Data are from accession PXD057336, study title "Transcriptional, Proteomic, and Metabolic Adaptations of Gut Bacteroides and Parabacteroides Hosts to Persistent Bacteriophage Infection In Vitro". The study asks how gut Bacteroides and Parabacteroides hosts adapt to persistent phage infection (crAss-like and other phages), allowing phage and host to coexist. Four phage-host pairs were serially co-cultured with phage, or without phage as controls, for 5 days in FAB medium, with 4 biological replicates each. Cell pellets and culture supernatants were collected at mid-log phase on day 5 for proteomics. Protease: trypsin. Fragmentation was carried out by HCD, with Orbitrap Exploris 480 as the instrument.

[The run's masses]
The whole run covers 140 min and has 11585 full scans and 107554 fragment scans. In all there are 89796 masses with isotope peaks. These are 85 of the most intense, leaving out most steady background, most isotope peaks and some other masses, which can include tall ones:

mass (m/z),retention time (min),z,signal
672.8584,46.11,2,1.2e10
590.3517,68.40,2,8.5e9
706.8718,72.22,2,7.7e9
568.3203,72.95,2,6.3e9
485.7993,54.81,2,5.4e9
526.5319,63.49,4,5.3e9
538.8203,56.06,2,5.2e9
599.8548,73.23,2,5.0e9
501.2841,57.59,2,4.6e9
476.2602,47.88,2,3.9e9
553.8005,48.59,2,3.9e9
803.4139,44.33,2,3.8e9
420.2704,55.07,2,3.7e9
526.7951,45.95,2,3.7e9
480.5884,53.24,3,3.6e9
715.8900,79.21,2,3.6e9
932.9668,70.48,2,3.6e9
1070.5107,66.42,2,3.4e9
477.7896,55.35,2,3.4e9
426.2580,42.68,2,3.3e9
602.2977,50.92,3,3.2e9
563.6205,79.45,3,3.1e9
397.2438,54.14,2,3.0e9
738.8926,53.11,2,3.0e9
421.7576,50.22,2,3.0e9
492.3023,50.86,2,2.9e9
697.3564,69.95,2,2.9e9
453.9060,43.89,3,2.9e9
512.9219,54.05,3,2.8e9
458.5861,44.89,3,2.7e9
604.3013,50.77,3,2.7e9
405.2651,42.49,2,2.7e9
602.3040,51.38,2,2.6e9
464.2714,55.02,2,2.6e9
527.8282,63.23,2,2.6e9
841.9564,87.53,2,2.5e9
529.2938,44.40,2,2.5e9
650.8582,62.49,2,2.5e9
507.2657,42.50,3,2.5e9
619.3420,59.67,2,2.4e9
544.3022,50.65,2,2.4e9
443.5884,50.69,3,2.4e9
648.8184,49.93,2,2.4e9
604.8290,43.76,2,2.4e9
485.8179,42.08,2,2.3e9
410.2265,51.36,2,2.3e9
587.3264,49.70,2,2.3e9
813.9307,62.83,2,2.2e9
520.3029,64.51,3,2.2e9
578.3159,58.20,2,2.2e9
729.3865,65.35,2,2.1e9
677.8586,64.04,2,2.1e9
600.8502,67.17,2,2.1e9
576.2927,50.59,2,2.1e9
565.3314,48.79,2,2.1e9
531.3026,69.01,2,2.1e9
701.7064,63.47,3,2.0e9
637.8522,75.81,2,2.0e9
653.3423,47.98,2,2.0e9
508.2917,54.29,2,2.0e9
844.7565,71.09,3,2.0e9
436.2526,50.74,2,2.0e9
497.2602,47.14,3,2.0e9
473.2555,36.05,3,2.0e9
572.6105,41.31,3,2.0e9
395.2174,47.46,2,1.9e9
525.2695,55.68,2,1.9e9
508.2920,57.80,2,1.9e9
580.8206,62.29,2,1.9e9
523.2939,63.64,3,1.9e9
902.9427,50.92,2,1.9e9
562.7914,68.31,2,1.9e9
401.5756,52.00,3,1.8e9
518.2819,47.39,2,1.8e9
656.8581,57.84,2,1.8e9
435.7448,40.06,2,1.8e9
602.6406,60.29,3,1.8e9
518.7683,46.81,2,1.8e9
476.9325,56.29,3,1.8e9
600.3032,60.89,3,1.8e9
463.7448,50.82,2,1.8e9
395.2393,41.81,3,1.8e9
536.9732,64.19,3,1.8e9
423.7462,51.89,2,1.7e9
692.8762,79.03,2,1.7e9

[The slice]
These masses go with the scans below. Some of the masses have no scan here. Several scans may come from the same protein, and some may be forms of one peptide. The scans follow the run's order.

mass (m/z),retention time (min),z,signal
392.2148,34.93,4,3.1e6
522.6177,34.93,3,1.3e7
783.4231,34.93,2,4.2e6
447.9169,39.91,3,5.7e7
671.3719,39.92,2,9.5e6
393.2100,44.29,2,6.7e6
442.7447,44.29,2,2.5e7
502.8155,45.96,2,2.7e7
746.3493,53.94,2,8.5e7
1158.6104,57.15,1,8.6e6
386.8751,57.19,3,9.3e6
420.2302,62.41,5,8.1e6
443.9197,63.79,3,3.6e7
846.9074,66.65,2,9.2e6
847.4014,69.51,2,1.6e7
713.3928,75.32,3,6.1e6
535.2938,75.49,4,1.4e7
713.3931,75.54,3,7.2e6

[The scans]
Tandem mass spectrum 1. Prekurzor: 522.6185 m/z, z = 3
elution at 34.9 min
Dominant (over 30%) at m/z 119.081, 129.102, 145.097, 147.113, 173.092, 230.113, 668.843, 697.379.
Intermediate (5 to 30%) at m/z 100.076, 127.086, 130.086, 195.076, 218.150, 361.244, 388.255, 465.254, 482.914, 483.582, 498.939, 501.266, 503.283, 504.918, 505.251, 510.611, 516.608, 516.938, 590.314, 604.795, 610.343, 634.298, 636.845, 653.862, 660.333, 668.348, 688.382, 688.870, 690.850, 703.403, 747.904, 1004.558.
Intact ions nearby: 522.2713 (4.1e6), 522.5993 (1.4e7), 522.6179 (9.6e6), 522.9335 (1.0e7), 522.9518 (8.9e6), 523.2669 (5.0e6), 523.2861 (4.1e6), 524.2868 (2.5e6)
Peaks accounted for: 147.11 y1 +K; 361.24 y3 +TI; 1004.56 y9; 610.34 y11 2+ +SK; 653.86 y12 2+ +S; 697.38 y13 2+ +S; 465.25 y13 3+; 747.90 y14 2+ +T; 498.94 y14 3+; 173.09 b2 +AT; 129.10 y1-H2O; 130.09 y1-NH3; 688.87 y13-NH3 2+; 145.10 a2; 516.61 parent-H2O 3+; 516.94 parent-NH3 3+
Peptide: ATSSSKGETLKDTIK, probability 0.99

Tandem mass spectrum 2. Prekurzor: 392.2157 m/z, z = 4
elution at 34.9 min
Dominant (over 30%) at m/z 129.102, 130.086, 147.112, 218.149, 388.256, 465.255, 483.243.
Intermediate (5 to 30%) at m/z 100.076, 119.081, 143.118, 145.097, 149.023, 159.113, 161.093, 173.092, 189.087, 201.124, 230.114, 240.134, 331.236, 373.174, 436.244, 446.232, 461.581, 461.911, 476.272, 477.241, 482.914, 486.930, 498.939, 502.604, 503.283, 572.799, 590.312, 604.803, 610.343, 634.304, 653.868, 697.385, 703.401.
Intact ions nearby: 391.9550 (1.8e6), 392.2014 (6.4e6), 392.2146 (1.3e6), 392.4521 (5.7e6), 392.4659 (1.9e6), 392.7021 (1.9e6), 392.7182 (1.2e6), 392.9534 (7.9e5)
The same neutral mass as scan 1, in a different charge state and at about the same time. The peaks in common include that scan's b2, y1, y11 2+, y12 2+, y13 2+, y13 3+ and y14 3+.
Peaks accounted for: 147.11 y1 +K; 476.27 y4 +DTI; 610.34 y11 2+; 653.87 y12 2+ +S; 436.24 y12 3+; 697.39 y13 2+ +S; 465.26 y13 3+; 498.94 y14 3+ +T; 173.09 b2 +AT; 129.10 y1-H2O; 130.09 y1-NH3; 145.10 a2
Peptide: ATSSSKGETLKDTIK, probability 0.90

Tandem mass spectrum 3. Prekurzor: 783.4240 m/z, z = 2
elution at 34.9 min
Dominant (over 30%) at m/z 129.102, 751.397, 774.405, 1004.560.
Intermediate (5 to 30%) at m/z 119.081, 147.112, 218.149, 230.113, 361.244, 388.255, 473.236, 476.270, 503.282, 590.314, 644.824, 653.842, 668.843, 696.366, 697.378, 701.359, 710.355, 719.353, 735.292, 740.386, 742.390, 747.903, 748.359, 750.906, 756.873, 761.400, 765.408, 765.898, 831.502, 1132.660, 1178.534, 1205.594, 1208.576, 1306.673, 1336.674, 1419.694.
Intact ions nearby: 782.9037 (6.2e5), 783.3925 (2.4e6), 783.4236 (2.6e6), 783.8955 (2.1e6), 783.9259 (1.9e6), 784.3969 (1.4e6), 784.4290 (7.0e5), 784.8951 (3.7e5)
The same neutral mass as scan 1, in a different charge state and at about the same time. The peaks in common include that scan's y1, y3, y9, y13 2+ and y14 2+.
Peaks accounted for: 147.11 y1 +K; 361.24 y3 +TI; 476.27 y4 +D; 1004.56 y9; 1132.66 y10 +K; 697.38 y13 2+ +SSS; 747.90 y14 2+ +T; 1205.59 b12; 129.10 y1-H2O; 644.82 b13-H2O 2+; 701.36 b14-H2O 2+
Peptide: ATSSSKGETLKDTIK, probability 0.99

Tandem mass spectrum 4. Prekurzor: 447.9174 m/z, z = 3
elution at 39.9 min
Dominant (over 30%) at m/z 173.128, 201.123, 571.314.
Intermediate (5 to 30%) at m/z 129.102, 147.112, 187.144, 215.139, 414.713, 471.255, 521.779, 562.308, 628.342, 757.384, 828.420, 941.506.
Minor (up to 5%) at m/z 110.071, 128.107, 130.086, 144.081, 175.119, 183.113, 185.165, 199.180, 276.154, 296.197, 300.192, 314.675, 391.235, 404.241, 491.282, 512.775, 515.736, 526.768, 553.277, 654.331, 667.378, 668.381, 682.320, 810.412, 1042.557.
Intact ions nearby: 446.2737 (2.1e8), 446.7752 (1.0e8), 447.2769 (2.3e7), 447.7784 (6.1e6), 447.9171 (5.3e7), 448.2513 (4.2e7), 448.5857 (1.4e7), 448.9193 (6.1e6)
Peaks accounted for: 147.11 y1 +K; 276.15 y2 +E; 491.28 y4 +SK; 628.34 y5 +H; 314.68 y5 2+; 757.38 y6 +E; 828.42 y7 +A; 414.71 y7 2+; 941.51 y8 +I; 471.26 y8 2+; 1042.56 y9 +T; 521.78 y9 2+; 571.31 y10 2+ +V; 201.12 b2 +SL; 300.19 b3 +V; 129.10 y1-H2O; 130.09 y1-NH3; 810.41 y7-H2O; 512.78 y9-H2O 2+; 562.31 y10-H2O 2+; 183.11 b2-H2O; 173.13 a2; 187.14 TI-CO internal; 215.14 TI internal; 110.07 immonium H
Peptide: SLVTIAEHSKEK, probability 0.99

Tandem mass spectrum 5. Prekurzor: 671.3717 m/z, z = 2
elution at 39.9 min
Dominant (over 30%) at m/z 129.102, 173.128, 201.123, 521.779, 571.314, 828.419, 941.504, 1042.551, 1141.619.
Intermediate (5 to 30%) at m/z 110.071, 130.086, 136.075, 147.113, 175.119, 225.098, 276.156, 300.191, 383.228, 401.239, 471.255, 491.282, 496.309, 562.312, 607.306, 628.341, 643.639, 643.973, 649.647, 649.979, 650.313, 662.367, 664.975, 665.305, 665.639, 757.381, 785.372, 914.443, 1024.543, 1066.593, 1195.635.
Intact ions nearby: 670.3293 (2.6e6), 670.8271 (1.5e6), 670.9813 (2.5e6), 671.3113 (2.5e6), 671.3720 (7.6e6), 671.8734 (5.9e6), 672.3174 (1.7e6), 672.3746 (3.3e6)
Same neutral mass as scan 4, at another charge and at about the same time. Shared peaks include that scan's y5, y6, y7, y8, y8 2+, y9, y9 2+ and y10 2+.
Peaks accounted for: 147.11 y1 +K; 276.16 y2 +E; 491.28 y4 +SK; 628.34 y5 +H; 757.38 y6 +E; 828.42 y7 +A; 941.50 y8 +I; 471.26 y8 2+; 1042.55 y9 +T; 521.78 y9 2+; 1141.62 y10 +V; 571.31 y10 2+; 201.12 b2 +SL; 300.19 b3 +V; 401.24 b4 +T; 1066.59 b10; 1195.64 b11 +E; 129.10 y1-H2O; 130.09 y1-NH3; 1024.54 y9-H2O; 562.31 y10-H2O 2+; 383.23 b4-H2O; 496.31 b5-H2O; 173.13 a2; 662.37 parent-H2O 2+; 225.10 HS internal; 110.07 immonium H
Peptide: SLVTIAEHSKEK, probability 0.99

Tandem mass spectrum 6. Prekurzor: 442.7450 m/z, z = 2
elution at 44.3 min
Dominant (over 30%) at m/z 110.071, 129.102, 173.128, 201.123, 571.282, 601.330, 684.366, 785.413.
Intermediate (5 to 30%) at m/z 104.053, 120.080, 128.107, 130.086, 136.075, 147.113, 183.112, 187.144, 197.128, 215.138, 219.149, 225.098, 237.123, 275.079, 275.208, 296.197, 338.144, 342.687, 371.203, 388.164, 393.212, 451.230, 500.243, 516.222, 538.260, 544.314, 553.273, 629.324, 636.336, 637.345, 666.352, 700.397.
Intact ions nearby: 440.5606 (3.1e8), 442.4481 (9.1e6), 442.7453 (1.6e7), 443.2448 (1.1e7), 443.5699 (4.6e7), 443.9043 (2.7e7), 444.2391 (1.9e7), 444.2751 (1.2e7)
Against scan 5, this peptide measures about 457.25 Da lighter. Recurring here: that scan's y1. Shifted by that mass, divided by the ion's charge: that scan's y10 to 684.37 (y6 here), y10 2+ to 342.69 (y6 2+ here).
Peaks accounted for: 147.11 y1 +K; 371.20 y3 +HS; 500.24 y4 +E; 571.28 y5 +A; 684.37 y6 +I; 342.69 y6 2+; 785.41 y7 +T; 393.21 y7 2+; 201.12 b2 +VT; 129.10 y1-H2O; 130.09 y1-NH3; 553.27 y5-H2O; 666.35 y6-H2O; 183.11 b2-H2O; 296.20 b3-H2O; 173.13 a2; 187.14 TI-CO internal; 197.13 TI-H2O internal; 215.14 TI internal; 225.10 HS internal; 338.14 AEH internal; 451.23 IAEH internal; 110.07 immonium H
Peptide: VTIAEHSK, probability 0.99

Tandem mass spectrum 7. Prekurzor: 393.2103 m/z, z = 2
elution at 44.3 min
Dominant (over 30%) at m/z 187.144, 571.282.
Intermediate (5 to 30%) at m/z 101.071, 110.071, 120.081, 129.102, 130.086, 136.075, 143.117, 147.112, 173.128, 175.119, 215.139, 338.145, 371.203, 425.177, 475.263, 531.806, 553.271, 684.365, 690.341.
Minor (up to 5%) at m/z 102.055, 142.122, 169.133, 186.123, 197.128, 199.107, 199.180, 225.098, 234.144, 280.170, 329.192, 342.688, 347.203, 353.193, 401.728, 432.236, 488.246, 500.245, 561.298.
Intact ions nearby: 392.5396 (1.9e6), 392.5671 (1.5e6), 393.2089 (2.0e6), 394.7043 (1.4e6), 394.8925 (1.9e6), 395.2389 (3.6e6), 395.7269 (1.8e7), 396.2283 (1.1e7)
Against scan 6, this peptide measures about 99.07 Da lighter. The two peak together, so the shorter may have broken off the longer in the ion source. Recurring here: scan 6's y1, y3, y4, y5, y6 and y6 2+.
Peaks accounted for: 147.11 y1 +K; 234.14 y2 +S; 371.20 y3 +H; 500.25 y4 +E; 571.28 y5 +A; 684.37 y6 +I; 342.69 y6 2+; 215.14 b2 +TI; 129.10 y1-H2O; 130.09 y1-NH3; 353.19 y3-H2O; 553.27 y5-H2O; 197.13 b2-H2O; 187.14 a2; 225.10 HS internal; 338.15 AEH internal; 425.18 AEHS internal; 102.06 immonium E; 110.07 immonium H
Peptide: TIAEHSK, probability 0.99

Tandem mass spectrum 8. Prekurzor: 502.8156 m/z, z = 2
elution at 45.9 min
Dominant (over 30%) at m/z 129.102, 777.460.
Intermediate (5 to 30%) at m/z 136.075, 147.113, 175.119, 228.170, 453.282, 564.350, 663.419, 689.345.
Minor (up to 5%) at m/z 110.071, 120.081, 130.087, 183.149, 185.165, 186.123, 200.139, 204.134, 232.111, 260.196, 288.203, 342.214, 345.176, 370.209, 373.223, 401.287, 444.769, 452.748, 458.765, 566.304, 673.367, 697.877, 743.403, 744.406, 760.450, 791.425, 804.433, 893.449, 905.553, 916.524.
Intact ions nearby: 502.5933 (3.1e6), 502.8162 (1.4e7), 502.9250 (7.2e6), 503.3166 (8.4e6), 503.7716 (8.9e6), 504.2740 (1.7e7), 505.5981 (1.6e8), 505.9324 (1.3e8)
Peaks accounted for: 175.12 y1 +R; 288.20 y2 +L; 401.29 y3 +I; 564.35 y4 +Y; 663.42 y5 +V; 777.46 y6 +N; 905.55 y7 +K; 453.28 y7 2+; 228.17 b2 +VK; 342.21 b3 +N; 444.77 y7-NH3 2+; 136.08 immonium Y
Peptide: VKNVYILR, probability 0.99

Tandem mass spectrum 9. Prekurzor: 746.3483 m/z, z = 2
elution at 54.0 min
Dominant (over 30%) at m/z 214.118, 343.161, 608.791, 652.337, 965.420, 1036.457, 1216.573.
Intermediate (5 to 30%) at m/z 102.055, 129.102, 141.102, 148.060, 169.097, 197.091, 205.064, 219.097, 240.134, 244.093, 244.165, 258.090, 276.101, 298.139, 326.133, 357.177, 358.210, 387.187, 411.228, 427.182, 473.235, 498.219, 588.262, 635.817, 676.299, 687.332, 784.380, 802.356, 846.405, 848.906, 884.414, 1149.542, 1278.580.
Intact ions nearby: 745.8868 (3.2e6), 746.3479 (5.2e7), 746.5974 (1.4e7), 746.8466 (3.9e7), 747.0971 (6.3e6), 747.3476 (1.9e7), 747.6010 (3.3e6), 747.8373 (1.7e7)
Peaks accounted for: 244.17 y2 +PK; 358.21 y3 +N; 473.24 y4 +D; 588.26 y5 +D; 687.33 y6 +V; 802.36 y7 +D; 965.42 y8 +Y; 1036.46 y9 +A; 1149.54 y10 +I; 1278.58 y11 +E; 214.12 b2 +VN; 343.16 b3 +E; 129.10 y1-H2O; 197.09 b2-NH3; 326.13 b3-NH3; 244.09 NE internal; 357.18 NEI internal; 102.06 immonium E
Peptide: VNEIAYDVDDNPK, probability 0.99
Probably mixed in: M(+15.99)GAPC(+57.02)IGINDSGGAR, charge 2, m/z 746.34; its peaks: 205.06 b2; 276.10 b3; 676.30 y7; 846.41 y9; 1216.57 y12

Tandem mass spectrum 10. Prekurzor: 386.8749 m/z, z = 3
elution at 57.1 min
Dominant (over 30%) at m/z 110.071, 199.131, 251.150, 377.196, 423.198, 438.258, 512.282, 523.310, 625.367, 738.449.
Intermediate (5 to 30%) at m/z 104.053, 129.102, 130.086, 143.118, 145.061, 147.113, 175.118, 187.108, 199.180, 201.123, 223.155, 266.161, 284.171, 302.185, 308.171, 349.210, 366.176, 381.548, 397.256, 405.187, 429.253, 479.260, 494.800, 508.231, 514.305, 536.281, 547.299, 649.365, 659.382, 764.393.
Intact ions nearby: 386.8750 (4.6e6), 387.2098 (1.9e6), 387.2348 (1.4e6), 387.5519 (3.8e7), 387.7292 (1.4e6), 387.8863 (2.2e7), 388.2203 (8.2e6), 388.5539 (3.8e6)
Peaks accounted for: 175.12 y1 +R; 377.20 y3 +AM; 508.23 y4 +M; 201.12 b2 +TV; 104.05 immonium M; 110.07 immonium H
Peptide: TVHSLLMAMR, probability 0.90
Probably mixed in: DGHLILLHDK, charge 3, m/z 387.55; its peaks: 147.11 y1; 423.20 b4; 512.28 y4; 536.28 b5; 625.37 y5; 649.37 b6; 738.45 y6

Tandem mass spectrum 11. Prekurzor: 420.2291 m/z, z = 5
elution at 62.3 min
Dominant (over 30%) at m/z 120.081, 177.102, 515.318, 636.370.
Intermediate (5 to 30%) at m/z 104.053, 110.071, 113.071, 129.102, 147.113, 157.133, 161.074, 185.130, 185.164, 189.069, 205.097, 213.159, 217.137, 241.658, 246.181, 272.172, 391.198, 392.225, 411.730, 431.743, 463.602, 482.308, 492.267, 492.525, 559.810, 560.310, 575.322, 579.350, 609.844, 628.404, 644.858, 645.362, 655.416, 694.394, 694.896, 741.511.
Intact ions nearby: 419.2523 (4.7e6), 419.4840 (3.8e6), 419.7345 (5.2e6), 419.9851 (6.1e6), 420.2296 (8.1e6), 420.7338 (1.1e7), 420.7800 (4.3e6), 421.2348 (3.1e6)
Peaks accounted for: 272.17 y2 +PR; 482.31 y4 +PL; 241.66 y4 2+; 575.32 y14 3+; 217.14 a2; 104.05 immonium M; 110.07 immonium H
Peptide: MLEHTRPNLC(+57.02)ILHPLPR, probability 0.60 / something else, probability 0.40

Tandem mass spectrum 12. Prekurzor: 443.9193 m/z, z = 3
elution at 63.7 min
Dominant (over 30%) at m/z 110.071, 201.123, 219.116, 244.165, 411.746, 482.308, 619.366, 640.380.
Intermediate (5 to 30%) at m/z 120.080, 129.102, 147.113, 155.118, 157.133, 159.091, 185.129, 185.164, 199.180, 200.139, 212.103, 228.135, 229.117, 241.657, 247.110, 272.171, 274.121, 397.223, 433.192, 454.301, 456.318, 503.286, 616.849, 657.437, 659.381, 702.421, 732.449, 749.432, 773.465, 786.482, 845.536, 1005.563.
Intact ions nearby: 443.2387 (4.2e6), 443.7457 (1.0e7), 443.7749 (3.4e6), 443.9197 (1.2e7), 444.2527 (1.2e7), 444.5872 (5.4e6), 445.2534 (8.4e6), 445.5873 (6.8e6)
Peaks accounted for: 272.17 y2 +PR; 482.31 y4 +PL; 241.66 y4 2+; 619.37 y5 +H; 732.45 y6 +L; 845.54 y7 +I; 1005.56 y8 +C(+57.02); 503.29 y8 2+; 616.85 y10 2+ +NL; 212.10 b2 +PN; 110.07 immonium H
Peptide: PNLC(+57.02)ILHPLPR, probability 0.99

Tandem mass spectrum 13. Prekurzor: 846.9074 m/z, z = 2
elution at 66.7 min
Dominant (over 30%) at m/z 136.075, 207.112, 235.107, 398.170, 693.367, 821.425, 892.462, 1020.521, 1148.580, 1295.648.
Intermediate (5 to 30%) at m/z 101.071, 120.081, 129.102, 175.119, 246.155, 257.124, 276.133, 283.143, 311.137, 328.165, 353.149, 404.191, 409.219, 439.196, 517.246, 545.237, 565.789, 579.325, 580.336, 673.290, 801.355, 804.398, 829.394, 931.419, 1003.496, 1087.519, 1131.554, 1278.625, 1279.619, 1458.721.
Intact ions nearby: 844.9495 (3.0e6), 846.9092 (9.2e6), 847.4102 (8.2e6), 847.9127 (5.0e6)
Peaks accounted for: 175.12 y1 +R; 246.16 y2 +A; 409.22 y3 +Y; 579.33 y5 +GL; 693.37 y6 +N; 821.43 y7 +Q; 892.46 y8 +A; 1020.52 y9 +Q; 1148.58 y10 +Q; 1295.65 y11 +F; 1458.72 y12 +Y; 235.11 b2 +AY; 398.17 b3 +Y; 545.24 b4 +F; 801.36 b6 +QQ; 804.40 y7-NH3; 1003.50 y9-NH3; 1131.55 y10-NH3; 1278.63 y11-NH3; 207.11 a2; 517.25 a4; 257.12 QQ internal; 276.13 FQ internal; 283.14 YF-CO internal; 311.14 YF internal; 404.19 FQQ internal; 439.20 YFQ internal; 101.07 immonium Q; 120.08 immonium F; 136.08 immonium Y; 1279.62 y11-NH3 isotope
Peptide: AYYFQQAQNGLYAR, probability 0.99

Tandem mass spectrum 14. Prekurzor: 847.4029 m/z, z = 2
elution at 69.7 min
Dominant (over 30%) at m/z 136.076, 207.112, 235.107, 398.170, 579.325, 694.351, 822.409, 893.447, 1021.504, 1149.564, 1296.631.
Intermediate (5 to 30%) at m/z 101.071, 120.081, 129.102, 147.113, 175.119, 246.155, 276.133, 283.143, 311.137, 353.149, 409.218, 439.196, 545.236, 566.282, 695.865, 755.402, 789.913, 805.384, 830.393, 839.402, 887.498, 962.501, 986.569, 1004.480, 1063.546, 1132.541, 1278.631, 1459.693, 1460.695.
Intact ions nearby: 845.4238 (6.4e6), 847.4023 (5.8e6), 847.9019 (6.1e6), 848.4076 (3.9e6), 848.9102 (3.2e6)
Compared with scan 13, this peptide measures about 0.99 Da heavier. The peaks in common include that scan's b2, b3, b4, y1, y2, y3 and y5. Moved by the same mass: that scan's y6 to 694.35, y7 to 822.41, y8 to 893.45, y9 to 1021.50, y10 to 1149.56.
Peaks accounted for: 175.12 y1 +R; 246.16 y2 +A; 409.22 y3 +Y; 579.33 y5 +GL; 694.35 y6 +N(+0.98); 822.41 y7 +Q; 893.45 y8 +A; 1021.50 y9 +Q; 1149.56 y10 +Q; 1296.63 y11 +F; 1459.69 y12 +Y; 235.11 b2 +AY; 398.17 b3 +Y; 545.24 b4 +F; 805.38 y7-NH3; 1004.48 y9-NH3; 1132.54 y10-NH3; 207.11 a2; 276.13 FQ internal; 283.14 YF-CO internal; 311.14 YF internal; 439.20 YFQ internal; 101.07 immonium Q; 120.08 immonium F; 136.08 immonium Y; 1460.70 y12 isotope
Peptide: AYYFQQAQN(+0.98)GLYAR, probability 0.99

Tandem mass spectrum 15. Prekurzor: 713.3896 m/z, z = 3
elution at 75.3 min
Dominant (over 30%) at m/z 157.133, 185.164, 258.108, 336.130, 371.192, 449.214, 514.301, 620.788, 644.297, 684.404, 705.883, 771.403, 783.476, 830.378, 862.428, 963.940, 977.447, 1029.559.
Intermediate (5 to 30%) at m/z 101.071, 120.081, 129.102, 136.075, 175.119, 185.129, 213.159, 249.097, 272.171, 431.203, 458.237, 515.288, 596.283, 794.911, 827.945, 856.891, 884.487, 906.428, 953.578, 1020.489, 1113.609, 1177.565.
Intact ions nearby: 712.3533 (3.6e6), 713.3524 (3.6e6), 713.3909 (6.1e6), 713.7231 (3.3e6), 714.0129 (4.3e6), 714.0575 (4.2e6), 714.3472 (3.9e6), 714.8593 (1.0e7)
Peaks accounted for: 175.12 y1 +R; 1029.56 y9; 515.29 y9 2+; 705.88 y13 2+; 771.40 y14 2+ +M; 827.95 y15 2+ +I; 884.49 y16 2+ +I; 258.11 b3 +AGE; 371.19 b4 +I; 101.07 a2
Peptide: AGEIIIMPANVPHALHAVER, probability 0.90
Probably mixed in: ALQC(+57.02)GIVGLPNVGK, charge 2, m/z 713.39; its peaks: 185.13 b2; 514.30 y5; 684.40 y7; 783.48 y8; 953.58 y10; 1113.61 y11

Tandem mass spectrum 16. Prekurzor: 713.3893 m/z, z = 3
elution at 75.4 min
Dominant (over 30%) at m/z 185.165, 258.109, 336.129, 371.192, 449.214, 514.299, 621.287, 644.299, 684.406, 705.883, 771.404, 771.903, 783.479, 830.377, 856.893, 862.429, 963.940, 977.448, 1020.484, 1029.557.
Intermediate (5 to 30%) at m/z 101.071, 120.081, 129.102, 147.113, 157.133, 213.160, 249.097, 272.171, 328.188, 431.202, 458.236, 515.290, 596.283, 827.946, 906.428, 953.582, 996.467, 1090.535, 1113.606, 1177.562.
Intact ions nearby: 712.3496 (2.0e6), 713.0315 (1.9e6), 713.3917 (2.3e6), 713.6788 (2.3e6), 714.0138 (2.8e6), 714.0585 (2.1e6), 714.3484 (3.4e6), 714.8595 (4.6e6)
Same precursor as scan 15 and at about the same time. The peaks in common include scan 15's b3, b4, y9, y13 2+, y14 2+ and y15 2+.
Peaks accounted for: 1029.56 y9; 705.88 y13 2+; 771.40 y14 2+ +M; 827.95 y15 2+ +I; 258.11 b3 +AGE; 371.19 b4 +I; 101.07 a2; 771.90 y14 2+ isotope
Peptide: AGEIIIMPANVPHALHAVER, probability 0.90
Probably mixed in: ALQC(+57.02)GIVGLPNVGK, charge 2, m/z 713.39; its peaks: 147.11 y1; 514.30 y5; 684.41 y7; 953.58 y10; 1113.61 y11

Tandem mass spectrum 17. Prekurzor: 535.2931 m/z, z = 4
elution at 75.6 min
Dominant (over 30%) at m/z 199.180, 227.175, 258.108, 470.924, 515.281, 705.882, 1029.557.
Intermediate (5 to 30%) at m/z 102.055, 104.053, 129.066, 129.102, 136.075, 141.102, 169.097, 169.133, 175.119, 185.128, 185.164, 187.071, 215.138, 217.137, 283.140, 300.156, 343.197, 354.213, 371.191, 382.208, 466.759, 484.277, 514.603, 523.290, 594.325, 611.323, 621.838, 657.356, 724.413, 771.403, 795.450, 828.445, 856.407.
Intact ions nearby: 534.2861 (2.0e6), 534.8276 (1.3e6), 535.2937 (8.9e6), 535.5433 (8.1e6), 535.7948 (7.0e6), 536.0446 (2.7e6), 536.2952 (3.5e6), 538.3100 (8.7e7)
The same neutral mass as scan 16, in a different charge state and at about the same time. Shared peaks include that scan's b3, b4, y9, y13 2+ and y14 2+.
Peaks accounted for: 175.12 y1 +R; 611.32 y5; 724.41 y6 +L; 795.45 y7 +A; 466.76 y8 2+ +H; 1029.56 y9 +P; 515.28 y9 2+; 621.84 y11 2+ +NV; 657.36 y12 2+ +A; 705.88 y13 2+ +P; 470.92 y13 3+; 771.40 y14 2+ +M; 514.60 y14 3+; 129.07 b2 +AG; 258.11 b3 +E; 371.19 b4 +I; 484.28 b5 +I; 343.20 a4; 141.10 PA-CO internal; 169.10 PA internal; 185.13 AL internal; 187.07 GE internal; 199.18 II-CO internal; 227.18 II internal; 283.14 PAN internal; 300.16 GEI internal; 382.21 PANV internal; 102.06 immonium E; 104.05 immonium M
Peptide: AGEIIIMPANVPHALHAVER, probability 0.99

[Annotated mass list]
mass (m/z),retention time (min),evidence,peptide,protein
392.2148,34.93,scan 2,ATSSSKGETLKDTIK,pyrB
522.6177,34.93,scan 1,ATSSSKGETLKDTIK,pyrB
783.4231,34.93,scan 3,ATSSSKGETLKDTIK,pyrB
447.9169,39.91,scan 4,SLVTIAEHSKEK,pyrB
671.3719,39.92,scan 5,SLVTIAEHSKEK,pyrB
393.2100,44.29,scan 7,TIAEHSK,pyrB
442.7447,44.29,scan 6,VTIAEHSK,pyrB
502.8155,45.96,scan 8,VKNVYILR,pyrB
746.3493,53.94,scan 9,VNEIAYDVDDNPK,pyrB
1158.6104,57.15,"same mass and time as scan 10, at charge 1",TVHSLLMAMR,pyrB
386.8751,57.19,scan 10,TVHSLLMAMR,pyrB
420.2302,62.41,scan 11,MLEHTRPNLC(+57.02)ILHPLPR (uncertain),"pyrB, if the peptide is right"
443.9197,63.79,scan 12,PNLC(+57.02)ILHPLPR,pyrB
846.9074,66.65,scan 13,AYYFQQAQNGLYAR,pyrB
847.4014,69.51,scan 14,AYYFQQAQN(+0.98)GLYAR,pyrB
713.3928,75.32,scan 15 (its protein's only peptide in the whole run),AGEIIIMPANVPHALHAVER,Cupin domain-containing protein (A0AAQ0RSA0) (rests on one peptide)
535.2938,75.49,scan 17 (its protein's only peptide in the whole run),AGEIIIMPANVPHALHAVER,Cupin domain-containing protein (A0AAQ0RSA0) (rests on one peptide)
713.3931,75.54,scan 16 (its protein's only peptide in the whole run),AGEIIIMPANVPHALHAVER,Cupin domain-containing protein (A0AAQ0RSA0) (rests on one peptide)

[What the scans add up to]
- Scans 1, 2, 3, 4, 5, 6, 7, 8, 9, 10, 12, 13 and 14: 9 peptides of Aspartate carbamoyltransferase (pyrB, A0A412XWT0, Bacteroides intestinalis). These scans cover residues 5-16, 75-89, 163-172, 239-246 and 255-292 of its 309 residues. Scan 11 may belong here too.